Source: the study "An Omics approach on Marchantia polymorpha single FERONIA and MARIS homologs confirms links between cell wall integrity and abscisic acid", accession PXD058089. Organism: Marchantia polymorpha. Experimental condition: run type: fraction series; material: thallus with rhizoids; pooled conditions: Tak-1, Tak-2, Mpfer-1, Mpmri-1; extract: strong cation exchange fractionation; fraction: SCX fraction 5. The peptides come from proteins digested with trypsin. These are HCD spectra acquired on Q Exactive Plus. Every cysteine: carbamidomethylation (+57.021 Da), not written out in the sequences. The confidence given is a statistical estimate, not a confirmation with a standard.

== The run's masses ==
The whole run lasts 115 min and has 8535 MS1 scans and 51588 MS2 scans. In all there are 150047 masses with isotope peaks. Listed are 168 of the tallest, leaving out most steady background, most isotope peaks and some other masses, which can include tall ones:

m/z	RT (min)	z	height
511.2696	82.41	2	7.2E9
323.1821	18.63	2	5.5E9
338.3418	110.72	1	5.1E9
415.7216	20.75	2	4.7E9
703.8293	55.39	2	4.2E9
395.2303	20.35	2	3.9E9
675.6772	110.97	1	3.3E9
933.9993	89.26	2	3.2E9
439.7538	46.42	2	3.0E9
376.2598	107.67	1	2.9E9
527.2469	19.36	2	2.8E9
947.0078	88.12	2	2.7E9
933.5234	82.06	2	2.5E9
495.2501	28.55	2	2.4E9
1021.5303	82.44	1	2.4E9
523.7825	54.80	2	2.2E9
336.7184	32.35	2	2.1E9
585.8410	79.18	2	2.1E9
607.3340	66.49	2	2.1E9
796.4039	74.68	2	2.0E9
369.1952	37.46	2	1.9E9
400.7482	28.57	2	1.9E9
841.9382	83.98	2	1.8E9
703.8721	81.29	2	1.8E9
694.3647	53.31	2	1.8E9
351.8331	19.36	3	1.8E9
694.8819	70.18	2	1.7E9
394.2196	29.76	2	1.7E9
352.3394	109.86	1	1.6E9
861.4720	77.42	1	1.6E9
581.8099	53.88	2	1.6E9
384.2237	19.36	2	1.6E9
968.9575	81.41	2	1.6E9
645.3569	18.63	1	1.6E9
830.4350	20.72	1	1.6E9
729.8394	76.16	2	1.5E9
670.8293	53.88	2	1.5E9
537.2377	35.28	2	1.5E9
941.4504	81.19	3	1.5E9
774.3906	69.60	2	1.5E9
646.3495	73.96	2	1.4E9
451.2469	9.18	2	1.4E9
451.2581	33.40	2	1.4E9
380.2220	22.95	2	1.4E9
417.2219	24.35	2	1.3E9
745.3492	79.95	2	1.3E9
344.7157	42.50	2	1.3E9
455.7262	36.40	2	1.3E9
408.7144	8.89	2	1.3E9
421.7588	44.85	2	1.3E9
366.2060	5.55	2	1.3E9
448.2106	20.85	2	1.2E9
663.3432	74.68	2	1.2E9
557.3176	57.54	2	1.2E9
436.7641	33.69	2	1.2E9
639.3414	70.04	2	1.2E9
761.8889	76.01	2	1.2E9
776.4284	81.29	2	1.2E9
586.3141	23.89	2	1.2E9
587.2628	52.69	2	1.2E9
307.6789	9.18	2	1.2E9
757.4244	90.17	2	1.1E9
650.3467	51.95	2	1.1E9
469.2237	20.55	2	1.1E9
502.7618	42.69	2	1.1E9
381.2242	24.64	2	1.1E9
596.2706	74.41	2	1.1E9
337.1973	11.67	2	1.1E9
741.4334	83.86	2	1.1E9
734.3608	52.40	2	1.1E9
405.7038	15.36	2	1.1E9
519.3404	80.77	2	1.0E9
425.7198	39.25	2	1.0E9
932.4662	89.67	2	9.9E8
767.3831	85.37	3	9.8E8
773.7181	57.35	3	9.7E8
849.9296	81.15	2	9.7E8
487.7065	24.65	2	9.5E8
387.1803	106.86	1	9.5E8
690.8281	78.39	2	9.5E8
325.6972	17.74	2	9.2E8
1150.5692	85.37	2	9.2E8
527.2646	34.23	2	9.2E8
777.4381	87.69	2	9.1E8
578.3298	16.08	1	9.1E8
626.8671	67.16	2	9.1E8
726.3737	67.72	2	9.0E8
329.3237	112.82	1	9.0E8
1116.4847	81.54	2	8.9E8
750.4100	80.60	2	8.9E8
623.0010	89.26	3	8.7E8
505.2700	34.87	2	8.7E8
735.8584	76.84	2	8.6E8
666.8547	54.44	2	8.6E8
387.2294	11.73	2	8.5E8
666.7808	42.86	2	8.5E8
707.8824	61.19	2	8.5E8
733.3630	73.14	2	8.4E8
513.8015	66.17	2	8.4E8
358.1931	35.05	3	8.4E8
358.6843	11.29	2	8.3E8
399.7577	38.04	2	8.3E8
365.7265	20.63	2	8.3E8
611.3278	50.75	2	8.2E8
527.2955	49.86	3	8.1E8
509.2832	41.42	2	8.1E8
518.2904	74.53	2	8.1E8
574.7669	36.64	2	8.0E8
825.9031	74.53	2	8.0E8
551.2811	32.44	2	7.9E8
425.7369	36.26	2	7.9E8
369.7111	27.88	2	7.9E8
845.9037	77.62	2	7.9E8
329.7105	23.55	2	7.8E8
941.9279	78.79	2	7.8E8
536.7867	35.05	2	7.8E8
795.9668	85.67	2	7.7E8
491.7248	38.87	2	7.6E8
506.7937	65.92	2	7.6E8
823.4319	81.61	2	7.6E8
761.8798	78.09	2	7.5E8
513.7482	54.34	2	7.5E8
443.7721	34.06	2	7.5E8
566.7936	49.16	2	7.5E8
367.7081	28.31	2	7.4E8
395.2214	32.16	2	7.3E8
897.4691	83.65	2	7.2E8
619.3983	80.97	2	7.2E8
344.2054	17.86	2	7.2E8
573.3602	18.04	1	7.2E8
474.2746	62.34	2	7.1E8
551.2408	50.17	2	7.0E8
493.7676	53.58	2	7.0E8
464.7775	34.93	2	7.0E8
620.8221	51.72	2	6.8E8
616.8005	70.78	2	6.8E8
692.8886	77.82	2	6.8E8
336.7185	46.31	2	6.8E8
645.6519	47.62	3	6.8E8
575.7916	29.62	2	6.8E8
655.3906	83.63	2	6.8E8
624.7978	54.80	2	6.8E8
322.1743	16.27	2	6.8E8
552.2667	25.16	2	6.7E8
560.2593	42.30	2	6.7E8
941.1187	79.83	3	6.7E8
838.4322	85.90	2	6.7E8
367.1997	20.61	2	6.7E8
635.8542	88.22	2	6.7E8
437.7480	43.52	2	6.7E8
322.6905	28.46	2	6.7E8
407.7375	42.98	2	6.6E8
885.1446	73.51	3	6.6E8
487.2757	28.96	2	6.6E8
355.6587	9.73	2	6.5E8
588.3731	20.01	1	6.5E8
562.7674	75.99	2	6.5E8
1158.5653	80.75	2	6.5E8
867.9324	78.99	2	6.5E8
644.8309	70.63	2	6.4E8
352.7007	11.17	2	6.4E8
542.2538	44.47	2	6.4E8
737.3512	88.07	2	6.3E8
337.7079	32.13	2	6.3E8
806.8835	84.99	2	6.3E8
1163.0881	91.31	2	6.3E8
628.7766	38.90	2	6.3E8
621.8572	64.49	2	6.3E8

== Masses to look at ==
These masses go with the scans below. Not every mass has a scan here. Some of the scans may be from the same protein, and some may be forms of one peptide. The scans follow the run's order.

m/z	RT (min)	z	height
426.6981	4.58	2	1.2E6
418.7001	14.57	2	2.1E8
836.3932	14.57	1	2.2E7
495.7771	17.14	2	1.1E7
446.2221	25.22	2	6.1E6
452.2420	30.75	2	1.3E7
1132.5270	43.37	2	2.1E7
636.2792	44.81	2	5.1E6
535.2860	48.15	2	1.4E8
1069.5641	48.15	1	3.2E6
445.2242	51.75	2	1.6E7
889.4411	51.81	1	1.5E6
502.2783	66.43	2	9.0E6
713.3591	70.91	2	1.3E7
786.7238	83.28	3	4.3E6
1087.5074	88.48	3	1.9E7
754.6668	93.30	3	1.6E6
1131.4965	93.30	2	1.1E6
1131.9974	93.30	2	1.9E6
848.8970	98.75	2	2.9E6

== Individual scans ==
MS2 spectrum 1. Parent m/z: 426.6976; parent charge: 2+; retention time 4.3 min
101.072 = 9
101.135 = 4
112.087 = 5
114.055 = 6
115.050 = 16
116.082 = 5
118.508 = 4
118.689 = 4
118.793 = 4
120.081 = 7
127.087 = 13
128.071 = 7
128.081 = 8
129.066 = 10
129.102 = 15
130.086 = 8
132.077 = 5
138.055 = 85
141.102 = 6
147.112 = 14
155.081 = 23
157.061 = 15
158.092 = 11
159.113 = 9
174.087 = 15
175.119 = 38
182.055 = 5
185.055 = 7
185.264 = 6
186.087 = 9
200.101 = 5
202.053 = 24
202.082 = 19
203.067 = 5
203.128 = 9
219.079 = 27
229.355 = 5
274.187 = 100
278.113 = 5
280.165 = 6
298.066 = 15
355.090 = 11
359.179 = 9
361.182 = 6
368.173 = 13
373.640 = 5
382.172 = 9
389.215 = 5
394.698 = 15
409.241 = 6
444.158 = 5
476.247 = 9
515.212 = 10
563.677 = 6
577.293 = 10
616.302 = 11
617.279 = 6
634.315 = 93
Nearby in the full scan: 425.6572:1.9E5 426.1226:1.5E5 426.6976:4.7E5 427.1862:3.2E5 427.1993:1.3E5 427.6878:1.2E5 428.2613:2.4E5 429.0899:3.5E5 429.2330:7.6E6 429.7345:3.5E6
Peptide: AM(ox)GTSDVR
Chance of being right: 0.99
Matched peaks: Imm-R-17 112.087, b2-64 155.081, y1-17 158.092, y1 175.119, b2 219.079, y2 274.187, y7-18(2+) 382.172, y3 389.215, precursor-64(2+) 394.698, y4 476.247, b6-64 515.212, y5 577.293, y6-18 616.302, y6 634.315

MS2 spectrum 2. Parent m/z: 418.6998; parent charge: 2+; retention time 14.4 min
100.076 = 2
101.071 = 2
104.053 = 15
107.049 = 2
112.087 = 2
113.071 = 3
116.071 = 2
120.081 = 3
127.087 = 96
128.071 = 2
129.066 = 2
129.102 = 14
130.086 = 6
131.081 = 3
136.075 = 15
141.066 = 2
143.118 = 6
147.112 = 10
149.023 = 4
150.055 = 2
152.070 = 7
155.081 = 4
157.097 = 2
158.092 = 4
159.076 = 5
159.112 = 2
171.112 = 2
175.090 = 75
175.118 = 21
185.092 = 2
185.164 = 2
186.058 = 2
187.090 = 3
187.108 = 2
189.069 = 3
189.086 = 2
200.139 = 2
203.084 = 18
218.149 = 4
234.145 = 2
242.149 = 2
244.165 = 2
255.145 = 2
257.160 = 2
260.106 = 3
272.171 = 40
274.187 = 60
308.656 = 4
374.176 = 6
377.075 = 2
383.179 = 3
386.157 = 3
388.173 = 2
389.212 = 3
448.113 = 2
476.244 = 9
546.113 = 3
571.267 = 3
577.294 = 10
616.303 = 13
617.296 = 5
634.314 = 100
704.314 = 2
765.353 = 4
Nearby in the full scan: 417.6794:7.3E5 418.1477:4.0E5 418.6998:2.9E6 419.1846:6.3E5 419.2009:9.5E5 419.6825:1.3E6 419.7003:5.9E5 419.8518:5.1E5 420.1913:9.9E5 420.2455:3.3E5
Relative to scan 1, this peptide measures about 16.00 Da lighter. Shared peaks include scan 1's y1, y2, y3, y4, y5 and y6. Moved by the same mass: scan 1's b2 to 203.084.
Peptide: AMGTSDVR
Chance of being right: 0.99
Matched peaks: Imm-M 104.053, Imm-R-17 112.087, int(GT-28) 131.081, int(GT-18) 141.066, y1-17 158.092, int(GT) 159.076, a2 175.090, y1 175.118, int(MG) 189.069, int(TS) 189.086, b2 203.084, y2-17 257.160, b3 260.106, y2 274.187, y6-18(2+) 308.656, y7-18(2+) 374.176, y7(2+) 383.179, y3 389.212, y4 476.244, y5 577.294, y6-18 616.303, y6 634.314, y7 765.353

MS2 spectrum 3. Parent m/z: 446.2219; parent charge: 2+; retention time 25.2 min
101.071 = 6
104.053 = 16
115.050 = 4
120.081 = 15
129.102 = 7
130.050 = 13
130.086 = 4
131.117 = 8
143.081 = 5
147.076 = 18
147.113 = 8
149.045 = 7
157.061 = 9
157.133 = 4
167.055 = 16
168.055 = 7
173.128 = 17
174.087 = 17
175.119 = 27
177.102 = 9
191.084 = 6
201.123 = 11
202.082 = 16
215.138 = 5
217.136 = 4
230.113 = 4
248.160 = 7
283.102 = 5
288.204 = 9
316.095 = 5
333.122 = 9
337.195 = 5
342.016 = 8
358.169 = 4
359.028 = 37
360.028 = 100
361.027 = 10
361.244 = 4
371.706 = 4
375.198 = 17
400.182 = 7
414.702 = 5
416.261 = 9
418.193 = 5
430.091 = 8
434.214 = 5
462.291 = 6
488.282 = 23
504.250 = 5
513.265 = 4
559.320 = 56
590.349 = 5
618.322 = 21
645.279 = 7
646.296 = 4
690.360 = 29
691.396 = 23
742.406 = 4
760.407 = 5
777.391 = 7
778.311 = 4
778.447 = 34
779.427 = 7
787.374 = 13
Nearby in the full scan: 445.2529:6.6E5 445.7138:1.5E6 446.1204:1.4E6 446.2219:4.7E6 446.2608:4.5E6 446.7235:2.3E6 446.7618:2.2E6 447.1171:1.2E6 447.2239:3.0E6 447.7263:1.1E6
Peptide: NSMAIAER
Chance of being right: 0.99
Matched peaks: Imm-M 104.053, a2 174.087, y1 175.119, b2 202.082, b3-17 316.095, b3 333.122, y3-17 358.169, y3 375.198, y4 488.282, y5 559.320, y6 690.360, y7 777.391
Likely also present: ISTQTITK (2+, m/z 446.26): y1 147.113, b2 201.123, y2 248.160, y3 361.244, y4 462.291, y5 590.349, y6 691.396

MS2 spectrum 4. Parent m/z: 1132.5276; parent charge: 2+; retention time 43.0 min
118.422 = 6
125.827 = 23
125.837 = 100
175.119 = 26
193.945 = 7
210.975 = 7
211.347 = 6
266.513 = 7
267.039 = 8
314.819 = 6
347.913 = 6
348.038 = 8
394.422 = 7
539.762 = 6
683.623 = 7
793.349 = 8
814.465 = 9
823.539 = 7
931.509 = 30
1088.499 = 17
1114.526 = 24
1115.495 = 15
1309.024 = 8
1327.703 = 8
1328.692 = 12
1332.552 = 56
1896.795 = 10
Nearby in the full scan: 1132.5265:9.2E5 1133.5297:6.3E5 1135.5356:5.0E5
Peptide: no confident match

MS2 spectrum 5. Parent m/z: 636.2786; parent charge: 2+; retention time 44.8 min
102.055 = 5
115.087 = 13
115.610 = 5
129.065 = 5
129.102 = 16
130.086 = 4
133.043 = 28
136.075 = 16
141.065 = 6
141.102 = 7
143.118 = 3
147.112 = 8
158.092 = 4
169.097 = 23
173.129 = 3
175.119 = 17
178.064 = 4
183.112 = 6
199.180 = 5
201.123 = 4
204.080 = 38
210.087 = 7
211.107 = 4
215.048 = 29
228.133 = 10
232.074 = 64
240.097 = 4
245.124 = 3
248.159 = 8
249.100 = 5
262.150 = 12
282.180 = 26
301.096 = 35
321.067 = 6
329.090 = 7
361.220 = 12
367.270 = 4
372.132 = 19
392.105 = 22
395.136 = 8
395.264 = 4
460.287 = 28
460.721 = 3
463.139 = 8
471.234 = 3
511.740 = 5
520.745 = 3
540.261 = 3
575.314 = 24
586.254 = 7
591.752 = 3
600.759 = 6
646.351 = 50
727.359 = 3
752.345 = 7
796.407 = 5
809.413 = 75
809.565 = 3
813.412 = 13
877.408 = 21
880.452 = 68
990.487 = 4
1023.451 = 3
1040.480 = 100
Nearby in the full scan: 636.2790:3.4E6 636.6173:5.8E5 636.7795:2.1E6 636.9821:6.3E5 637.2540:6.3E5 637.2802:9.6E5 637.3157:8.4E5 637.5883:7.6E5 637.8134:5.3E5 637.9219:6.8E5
Peptide: ACCAYADVVSR
Chance of being right: 0.99
Matched peaks: Imm-C(cam) 133.043, Imm-Y 136.075, y1-17 158.092, y1 175.119, a2 204.080, b2 232.074, y2-17 245.124, y2 262.150, int(CC) 321.067, y3 361.220, b3 392.105, int(CAY) 395.136, y4 460.287, b4 463.139, y9-18(2+) 511.740, y9(2+) 520.745, y5 575.314, y10-18(2+) 591.752, y10(2+) 600.759, y6 646.351, y7 809.413, y8 880.452, y9-17 1023.451, y9 1040.480

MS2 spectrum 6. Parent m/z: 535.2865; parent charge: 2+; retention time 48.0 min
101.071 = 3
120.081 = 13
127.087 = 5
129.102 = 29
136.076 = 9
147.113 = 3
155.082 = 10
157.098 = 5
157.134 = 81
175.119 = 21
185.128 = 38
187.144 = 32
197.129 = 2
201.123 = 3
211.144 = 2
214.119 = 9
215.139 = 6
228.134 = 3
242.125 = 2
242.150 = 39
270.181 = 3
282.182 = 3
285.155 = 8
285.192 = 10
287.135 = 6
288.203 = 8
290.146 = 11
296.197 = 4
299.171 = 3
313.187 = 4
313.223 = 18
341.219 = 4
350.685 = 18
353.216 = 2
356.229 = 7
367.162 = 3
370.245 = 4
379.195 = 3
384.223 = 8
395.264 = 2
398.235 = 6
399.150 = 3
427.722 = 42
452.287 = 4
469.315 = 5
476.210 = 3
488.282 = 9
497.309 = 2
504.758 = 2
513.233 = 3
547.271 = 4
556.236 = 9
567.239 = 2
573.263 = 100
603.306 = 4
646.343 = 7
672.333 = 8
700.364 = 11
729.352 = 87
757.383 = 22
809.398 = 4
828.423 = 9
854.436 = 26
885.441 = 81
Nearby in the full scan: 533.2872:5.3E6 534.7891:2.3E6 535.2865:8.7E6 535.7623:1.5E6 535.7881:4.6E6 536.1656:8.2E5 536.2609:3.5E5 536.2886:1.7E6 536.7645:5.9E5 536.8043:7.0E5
Peptide: AIGVGVPGEDR
Chance of being right: 0.99
Matched peaks: int(PG-28) 127.087, int(GV-28) 129.102, int(PG) 155.082, int(GV) 157.098, a2 157.134, y1 175.119, b2 185.128, int(VP) 197.129, int(GVG) 214.119, b3 242.150, int(IGV) 270.181, y5(2+) 287.135, y2 290.146, int(GVGV) 313.187, a4 313.223, b4 341.219, int(VGVP) 353.216, a5 370.245, b5 398.235, int(PGED) 399.150, a6 469.315, y4 476.210, b6 497.309, y5-17 556.236, y5 573.263, y6 672.333, y7 729.352, y8 828.423, y9 885.441

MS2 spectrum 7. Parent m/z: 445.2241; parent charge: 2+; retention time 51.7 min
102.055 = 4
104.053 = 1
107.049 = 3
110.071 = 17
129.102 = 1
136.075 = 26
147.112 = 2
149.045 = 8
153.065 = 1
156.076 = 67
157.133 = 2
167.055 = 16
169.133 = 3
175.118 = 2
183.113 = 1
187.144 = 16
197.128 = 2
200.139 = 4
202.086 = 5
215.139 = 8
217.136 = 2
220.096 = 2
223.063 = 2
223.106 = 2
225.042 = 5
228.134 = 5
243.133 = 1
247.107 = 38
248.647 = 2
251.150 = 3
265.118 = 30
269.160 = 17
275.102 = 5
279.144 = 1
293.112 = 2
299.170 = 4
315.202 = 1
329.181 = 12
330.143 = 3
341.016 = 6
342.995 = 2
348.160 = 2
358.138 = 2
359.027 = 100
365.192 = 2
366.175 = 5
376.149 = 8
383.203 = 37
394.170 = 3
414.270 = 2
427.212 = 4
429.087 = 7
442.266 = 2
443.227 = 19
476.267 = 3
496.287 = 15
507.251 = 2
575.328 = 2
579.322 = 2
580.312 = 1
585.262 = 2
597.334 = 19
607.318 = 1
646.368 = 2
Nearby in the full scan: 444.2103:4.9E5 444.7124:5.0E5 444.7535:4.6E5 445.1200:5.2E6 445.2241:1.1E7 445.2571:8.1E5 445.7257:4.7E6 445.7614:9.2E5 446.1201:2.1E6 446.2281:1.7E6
Peptide: EYTINLH
Chance of being right: 0.99
Matched peaks: a1 102.055, Imm-H 110.071, Imm-Y 136.075, y1 156.076, int(TI-28) 187.144, int(TI-18) 197.128, int(IN-28) 200.139, int(TI) 215.139, int(IN) 228.134, y4(2+) 248.647, y2-18 251.150, a2 265.118, y2 269.160, b2-18 275.102, b2 293.112, y5(2+) 299.170, int(TIN) 329.181, y3-18 365.192, y3-17 366.175, b3-18 376.149, y3 383.203, int(TINL) 442.266, y4 496.287, y5-18 579.322, y5-17 580.312, y5 597.334

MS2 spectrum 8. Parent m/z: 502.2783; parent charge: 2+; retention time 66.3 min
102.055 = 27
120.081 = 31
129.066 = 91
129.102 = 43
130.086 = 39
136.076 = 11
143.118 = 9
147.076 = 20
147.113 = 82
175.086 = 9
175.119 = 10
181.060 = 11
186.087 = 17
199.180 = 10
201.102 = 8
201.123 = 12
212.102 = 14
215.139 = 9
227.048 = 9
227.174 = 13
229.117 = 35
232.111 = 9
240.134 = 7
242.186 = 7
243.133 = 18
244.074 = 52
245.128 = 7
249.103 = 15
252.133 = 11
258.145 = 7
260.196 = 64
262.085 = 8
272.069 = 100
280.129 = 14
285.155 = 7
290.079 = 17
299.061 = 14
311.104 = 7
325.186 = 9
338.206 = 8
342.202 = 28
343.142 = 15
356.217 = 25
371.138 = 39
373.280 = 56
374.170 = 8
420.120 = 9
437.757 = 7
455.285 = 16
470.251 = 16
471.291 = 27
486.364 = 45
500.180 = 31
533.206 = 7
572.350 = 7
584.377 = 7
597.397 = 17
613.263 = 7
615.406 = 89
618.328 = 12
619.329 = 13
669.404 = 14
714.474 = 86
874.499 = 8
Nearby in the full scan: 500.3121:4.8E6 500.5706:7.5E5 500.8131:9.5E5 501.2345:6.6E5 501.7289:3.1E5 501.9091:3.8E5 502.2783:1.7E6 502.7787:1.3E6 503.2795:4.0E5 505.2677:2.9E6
Peptide: ECVEILLK
Chance of being right: 0.99
Matched peaks: a1 102.055, y1-18 129.102, y1-17 130.086, y1 147.113, int(IL-28) 199.180, int(VE-28) 201.123, int(EI-28) 215.139, int(IL) 227.174, int(VE) 229.117, y2-18 242.186, int(EI) 243.133, y2 260.196, a2 262.085, b2-18 272.069, b2 290.079, int(EIL-18) 338.206, int(VEI) 342.202, int(EIL) 356.217, b3-18 371.138, y3 373.280, y7(2+) 437.757, int(VEIL) 455.285, y4 486.364, b4-18 500.180, y5-18 597.397, b5-18 613.263, y5 615.406, y6 714.474, y7 874.499

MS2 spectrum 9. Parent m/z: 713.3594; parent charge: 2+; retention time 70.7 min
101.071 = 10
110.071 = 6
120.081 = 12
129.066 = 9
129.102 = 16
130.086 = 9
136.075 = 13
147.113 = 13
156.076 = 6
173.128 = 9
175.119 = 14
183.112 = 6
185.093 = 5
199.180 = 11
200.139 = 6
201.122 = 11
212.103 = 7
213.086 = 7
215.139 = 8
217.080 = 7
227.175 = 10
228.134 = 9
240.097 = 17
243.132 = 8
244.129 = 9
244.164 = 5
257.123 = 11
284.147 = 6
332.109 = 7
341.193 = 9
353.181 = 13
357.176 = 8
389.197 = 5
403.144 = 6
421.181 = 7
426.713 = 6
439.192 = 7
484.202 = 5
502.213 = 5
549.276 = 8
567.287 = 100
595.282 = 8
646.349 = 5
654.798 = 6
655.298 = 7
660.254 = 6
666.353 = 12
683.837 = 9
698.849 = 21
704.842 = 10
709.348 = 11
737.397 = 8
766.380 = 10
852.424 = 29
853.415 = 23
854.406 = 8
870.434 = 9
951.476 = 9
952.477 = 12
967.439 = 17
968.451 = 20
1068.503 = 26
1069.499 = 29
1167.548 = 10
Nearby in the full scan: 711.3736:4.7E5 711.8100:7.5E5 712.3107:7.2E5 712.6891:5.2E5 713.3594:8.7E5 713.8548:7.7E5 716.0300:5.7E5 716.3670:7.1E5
Peptide: not identified
Several fragments fit a peptide of similar m/z: QQLENLSGVVTDDAVPEGHK (3+, m/z 712.69): y1 147.113, b2 257.123, y3 341.193, y5 567.287, y6 666.353, y7 737.397, y8 852.424, b8 870.434, y10 1068.503

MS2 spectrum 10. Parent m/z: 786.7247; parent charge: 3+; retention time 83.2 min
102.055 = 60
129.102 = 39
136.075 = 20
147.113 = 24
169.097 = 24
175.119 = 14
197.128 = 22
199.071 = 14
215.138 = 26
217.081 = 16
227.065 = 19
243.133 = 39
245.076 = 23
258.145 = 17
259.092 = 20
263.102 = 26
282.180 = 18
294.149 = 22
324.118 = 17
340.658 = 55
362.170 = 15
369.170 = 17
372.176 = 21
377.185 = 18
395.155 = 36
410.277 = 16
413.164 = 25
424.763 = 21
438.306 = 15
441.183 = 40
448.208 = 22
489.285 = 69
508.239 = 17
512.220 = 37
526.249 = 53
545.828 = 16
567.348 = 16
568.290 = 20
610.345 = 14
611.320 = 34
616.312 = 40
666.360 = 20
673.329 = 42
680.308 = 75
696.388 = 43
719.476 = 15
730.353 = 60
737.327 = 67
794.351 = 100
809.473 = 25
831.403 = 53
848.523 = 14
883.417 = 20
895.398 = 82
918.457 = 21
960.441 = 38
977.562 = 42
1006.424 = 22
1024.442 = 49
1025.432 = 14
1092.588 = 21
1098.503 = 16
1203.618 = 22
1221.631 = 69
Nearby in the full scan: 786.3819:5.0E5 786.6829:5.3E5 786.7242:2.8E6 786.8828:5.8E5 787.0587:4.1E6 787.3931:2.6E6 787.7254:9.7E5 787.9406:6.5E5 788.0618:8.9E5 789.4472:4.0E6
Peptide: EDPALKPVLEEIETGGPAAM(ox)M(ox)K
Chance of being right: 0.99
Matched peaks: a1 102.055, y1-18 129.102, y1 147.113, int(PA) 169.097, int(PV) 197.128, int(LE-28) 215.138, a2 217.081, b2-18 227.065, int(LE) 243.133, b2 245.076, int(EE) 259.092, int(PAL) 282.180, y2 294.149, b3-18 324.118, y6(2+) 340.658, y7(2+) 369.170, int(LEE) 372.176, y3-64 377.185, b4-18 395.155, int(PALK) 410.277, b4 413.164, int(LKPV) 438.306, y3 441.183, y9(2+) 448.208, b5-18 508.239, y4 512.220, b5 526.249, b11(2+) 611.320, y6-64 616.312, y7-64 673.329, y6 680.308, y8-64 730.353, y7 737.327, y8 794.351, y9-64 831.403, y9 895.398, y10-64 960.441, y10-18 1006.424, y10 1024.442, b10 1092.588, b11-18 1203.618, b11 1221.631

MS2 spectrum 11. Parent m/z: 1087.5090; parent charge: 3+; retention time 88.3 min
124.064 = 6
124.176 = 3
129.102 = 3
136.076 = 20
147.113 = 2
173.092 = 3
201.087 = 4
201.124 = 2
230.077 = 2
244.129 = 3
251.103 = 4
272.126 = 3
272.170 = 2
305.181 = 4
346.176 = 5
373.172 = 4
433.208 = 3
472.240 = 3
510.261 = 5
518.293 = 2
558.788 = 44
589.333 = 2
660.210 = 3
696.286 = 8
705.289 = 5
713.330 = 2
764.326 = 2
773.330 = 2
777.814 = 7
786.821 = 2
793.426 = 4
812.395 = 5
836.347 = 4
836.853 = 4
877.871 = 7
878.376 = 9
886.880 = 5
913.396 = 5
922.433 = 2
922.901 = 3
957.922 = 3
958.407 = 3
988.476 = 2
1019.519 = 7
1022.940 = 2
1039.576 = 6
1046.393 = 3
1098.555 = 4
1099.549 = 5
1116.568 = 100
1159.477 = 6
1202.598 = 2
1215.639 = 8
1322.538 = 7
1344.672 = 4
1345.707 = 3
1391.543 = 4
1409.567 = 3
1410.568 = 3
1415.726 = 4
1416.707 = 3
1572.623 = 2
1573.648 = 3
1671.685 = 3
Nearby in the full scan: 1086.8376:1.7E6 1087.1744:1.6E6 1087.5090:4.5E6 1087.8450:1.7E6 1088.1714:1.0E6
Peptide: NDDEDAKEELYSYVTAAEVPPEGFANVGTK at M+2
Chance of being right: 0.99
Matched peaks: y1-18 129.102, Imm-Y 136.076, y1 147.113, int(TA) 173.092, int(AE) 201.087, int(VT) 201.124, b2 230.077, int(TAA) 244.129, int(YS) 251.103, int(AAE) 272.126, y3 305.181, int(TAAE) 373.172, y10(2+) 510.261, y5 518.293, y11(2+) 558.788, y6 589.333, b6 660.210, b12-18(2+) 696.286, b12(2+) 705.289, b13-18(2+) 777.814, b13(2+) 786.821, y8 793.426, b14(2+) 836.347, b14(2+) 13C 836.853, b15-18(2+) 877.871, b15-18(2+) 13C 878.376, b15(2+) 886.880, b16-18(2+) 913.396, b17(2+) 957.922, y10 1019.519, b9 1046.393, y11-18 1098.555, y11-17 1099.549, y11 1116.568, b10 1159.477, y12 1215.639, b11 1322.538, y13 1344.672, b12 1409.567, b12 13C 1410.568, y14 1415.726, b13 1572.623

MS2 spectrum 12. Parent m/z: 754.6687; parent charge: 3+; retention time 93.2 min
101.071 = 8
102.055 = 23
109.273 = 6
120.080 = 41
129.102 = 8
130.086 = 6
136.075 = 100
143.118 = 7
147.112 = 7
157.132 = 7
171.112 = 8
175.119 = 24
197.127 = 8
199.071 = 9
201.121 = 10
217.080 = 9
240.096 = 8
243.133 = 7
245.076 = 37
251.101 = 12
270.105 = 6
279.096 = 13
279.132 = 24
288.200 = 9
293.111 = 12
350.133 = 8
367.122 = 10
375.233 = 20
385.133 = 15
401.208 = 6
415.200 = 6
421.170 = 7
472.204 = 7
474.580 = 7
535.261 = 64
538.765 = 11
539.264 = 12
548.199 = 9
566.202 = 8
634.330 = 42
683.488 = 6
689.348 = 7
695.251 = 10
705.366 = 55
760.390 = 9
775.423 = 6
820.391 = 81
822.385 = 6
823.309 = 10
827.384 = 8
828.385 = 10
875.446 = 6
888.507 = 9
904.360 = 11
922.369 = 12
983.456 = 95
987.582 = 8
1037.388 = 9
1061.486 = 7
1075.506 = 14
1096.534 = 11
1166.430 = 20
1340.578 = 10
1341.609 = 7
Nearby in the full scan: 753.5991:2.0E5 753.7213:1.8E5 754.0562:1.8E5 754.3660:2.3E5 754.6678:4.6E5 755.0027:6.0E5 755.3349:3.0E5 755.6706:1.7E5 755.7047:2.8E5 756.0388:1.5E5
Peptide: EDASYEQVDEIYDAVCSLR
Chance of being right: 0.99
Matched peaks: Imm-Q 101.071, a1 102.055, Imm-Y 136.075, int(AV-28) 143.118, int(AV) 171.112, y1 175.119, int(SL) 201.121, a2 217.080, int(EI) 243.133, b2 245.076, int(SY) 251.101, int(YD) 279.096, y2 288.200, int(YE) 293.111, int(YDA) 350.133, y3 375.233, b4-18 385.133, int(YEQ) 421.170, y4 535.261, b5-18 548.199, b5 566.202, y5 634.330, b6 695.251, y6 705.366, y7 820.391, b7 823.309, b8-18 904.360, b8 922.369, y8 983.456, b9 1037.388, y9 1096.534, b10 1166.430, y11 1340.578

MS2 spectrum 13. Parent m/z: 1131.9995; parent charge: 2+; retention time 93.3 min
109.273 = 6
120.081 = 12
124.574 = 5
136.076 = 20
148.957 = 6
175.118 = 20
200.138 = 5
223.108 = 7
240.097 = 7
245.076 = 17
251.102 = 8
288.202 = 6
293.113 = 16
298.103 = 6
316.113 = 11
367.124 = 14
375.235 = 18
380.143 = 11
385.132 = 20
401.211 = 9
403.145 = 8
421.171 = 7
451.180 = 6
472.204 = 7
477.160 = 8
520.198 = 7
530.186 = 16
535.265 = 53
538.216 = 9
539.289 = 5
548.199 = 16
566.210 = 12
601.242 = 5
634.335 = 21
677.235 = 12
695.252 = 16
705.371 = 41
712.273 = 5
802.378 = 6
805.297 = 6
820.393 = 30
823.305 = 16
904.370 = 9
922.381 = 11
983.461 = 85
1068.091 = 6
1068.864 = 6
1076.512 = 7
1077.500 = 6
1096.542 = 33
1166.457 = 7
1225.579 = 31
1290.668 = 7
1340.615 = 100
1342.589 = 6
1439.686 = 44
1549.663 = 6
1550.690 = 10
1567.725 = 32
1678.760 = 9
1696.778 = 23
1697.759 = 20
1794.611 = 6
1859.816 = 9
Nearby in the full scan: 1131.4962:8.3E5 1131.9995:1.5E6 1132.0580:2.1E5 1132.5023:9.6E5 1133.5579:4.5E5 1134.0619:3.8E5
Peptide: EDASYEQVDEIYDAVCSLR at M+1
Chance of being right: 0.99
Matched peaks: Imm-Y 136.076, y1 175.118, int(SY-28) 223.108, b2 245.076, int(SY) 251.102, y2 288.202, int(YE) 293.113, b3-18 298.103, b3 316.113, y3 375.235, int(SYE) 380.143, b4-18 385.132, b4 403.145, int(YEQ) 421.171, int(ASYE) 451.180, int(EQVD) 472.204, y4 535.265, a5 538.216, b5-18 548.199, b5 566.210, y5 634.335, b6-18 677.235, b6 695.252, y6 705.371, y7-18 802.378, b7-18 805.297, y7 820.393, b7 823.305, b8-18 904.370, b8 922.381, y8 983.461, y9 1096.542, b10 1166.457, y10 1225.579, y11 1340.615, y12 1439.686, y13-17 1550.690, y13 1567.725, y14-18 1678.760, y14 1696.778, y15 1859.816

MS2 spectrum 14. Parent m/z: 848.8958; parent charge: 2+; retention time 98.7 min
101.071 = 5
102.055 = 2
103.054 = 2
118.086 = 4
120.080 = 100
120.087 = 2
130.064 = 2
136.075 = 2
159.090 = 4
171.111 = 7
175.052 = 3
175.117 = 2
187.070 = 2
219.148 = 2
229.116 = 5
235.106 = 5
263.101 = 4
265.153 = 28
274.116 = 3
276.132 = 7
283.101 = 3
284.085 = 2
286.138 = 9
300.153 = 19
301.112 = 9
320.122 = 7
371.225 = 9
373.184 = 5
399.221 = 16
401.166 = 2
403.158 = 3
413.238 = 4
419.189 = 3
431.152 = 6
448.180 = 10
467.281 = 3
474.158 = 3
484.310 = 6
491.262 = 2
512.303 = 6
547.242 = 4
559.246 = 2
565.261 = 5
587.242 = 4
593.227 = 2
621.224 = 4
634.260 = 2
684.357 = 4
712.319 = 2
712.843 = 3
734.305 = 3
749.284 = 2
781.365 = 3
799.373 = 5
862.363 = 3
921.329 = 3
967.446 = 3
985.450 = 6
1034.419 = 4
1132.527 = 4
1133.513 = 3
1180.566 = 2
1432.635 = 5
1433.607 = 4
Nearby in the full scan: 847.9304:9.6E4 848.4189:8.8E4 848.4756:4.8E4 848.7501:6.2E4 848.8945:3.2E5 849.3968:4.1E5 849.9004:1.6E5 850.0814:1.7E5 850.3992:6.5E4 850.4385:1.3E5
Peptide: LGEVLGDDWFQGDFV
Chance of being right: 0.99
Matched peaks: Imm-Q 101.071, Imm-E 102.055, y1 118.086, Imm-F 120.080, Imm-W 159.090, b2 171.111, int(GE) 187.070, int(EV) 229.116, int(DF-28) 235.106, int(DF) 263.101, y2 265.153, int(FQ) 276.132, int(GEV) 286.138, b3 300.153, int(QGD) 301.112, int(GDF) 320.122, a4 371.225, b4 399.221, int(LGDD) 401.166, y4-18 419.189, int(FQGD) 448.180, int(GDDW) 474.158, a5 484.310, b5 512.303, y5-18 547.242, y5 565.261, b7 684.357, y6 712.319, b8-18 781.365, b8 799.373, b9-18 967.446, b9 985.450, b10 1132.527, b13 1432.635

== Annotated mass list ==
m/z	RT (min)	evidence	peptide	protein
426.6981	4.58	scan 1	AM(ox)GTSDVR	60S ribosomal protein L31 (A0A176WCJ7)
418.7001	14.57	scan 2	AMGTSDVR	60S ribosomal protein L31 (A0A176WCJ7)
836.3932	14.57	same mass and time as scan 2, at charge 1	AMGTSDVR	60S ribosomal protein L31 (A0A176WCJ7)
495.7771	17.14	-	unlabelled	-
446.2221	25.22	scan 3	NSMAIAER	Terpene synthase (A0AAF6B2N7)
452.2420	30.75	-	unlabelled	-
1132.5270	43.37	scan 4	unlabelled	-
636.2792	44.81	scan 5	ACCAYADVVSR	Terpene synthase (A0AAF6B2N7)
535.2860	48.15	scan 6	AIGVGVPGEDR	Uncharacterized protein (A0A176VXI4)
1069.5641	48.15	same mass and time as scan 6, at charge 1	AIGVGVPGEDR	Uncharacterized protein (A0A176VXI4)
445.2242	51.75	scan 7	EYTINLH	60S ribosomal protein L31 (A0A176WCJ7)
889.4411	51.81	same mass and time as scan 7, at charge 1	EYTINLH	60S ribosomal protein L31 (A0A176WCJ7)
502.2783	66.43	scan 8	ECVEILLK	Uncharacterized protein (A0A176VXI4)
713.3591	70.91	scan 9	unlabelled	-
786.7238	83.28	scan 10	EDPALKPVLEEIETGGPAAM(ox)M(ox)K	Uncharacterized protein (A0A176VXI4)
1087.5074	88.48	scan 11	NDDEDAKEELYSYVTAAEVPPEGFANVGTK at M+2	60S ribosomal protein L31 (A0A176WCJ7)
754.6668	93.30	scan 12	EDASYEQVDEIYDAVCSLR	Terpene synthase (A0AAF6B2N7)
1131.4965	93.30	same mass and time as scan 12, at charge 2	EDASYEQVDEIYDAVCSLR	Terpene synthase (A0AAF6B2N7)
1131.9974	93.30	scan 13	EDASYEQVDEIYDAVCSLR at M+1	Terpene synthase (A0AAF6B2N7)
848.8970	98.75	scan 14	LGEVLGDDWFQGDFV	Terpene synthase (A0AAF6B2N7)

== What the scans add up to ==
- Scans 1, 2, 7 and 11: 3 peptides of 60S ribosomal protein L31 (AXG93_4201s1530, A0A176WCJ7). These scans cover residues 16-22, 48-55 and 85-114 of its 120 residues.
- Scans 3, 5, 12, 13 and 14: 4 peptides of Terpene synthase (Mp_3g19720, A0AAF6B2N7). These scans cover residues 44-62, 74-84, 319-326 and 356-370 of its 370 residues.
- Scans 6, 8 and 10: 3 peptides of Uncharacterized protein (AXG93_2767s1050, A0A176VXI4). These scans cover residues 157-178, 192-202 and 302-309 of its 346 residues.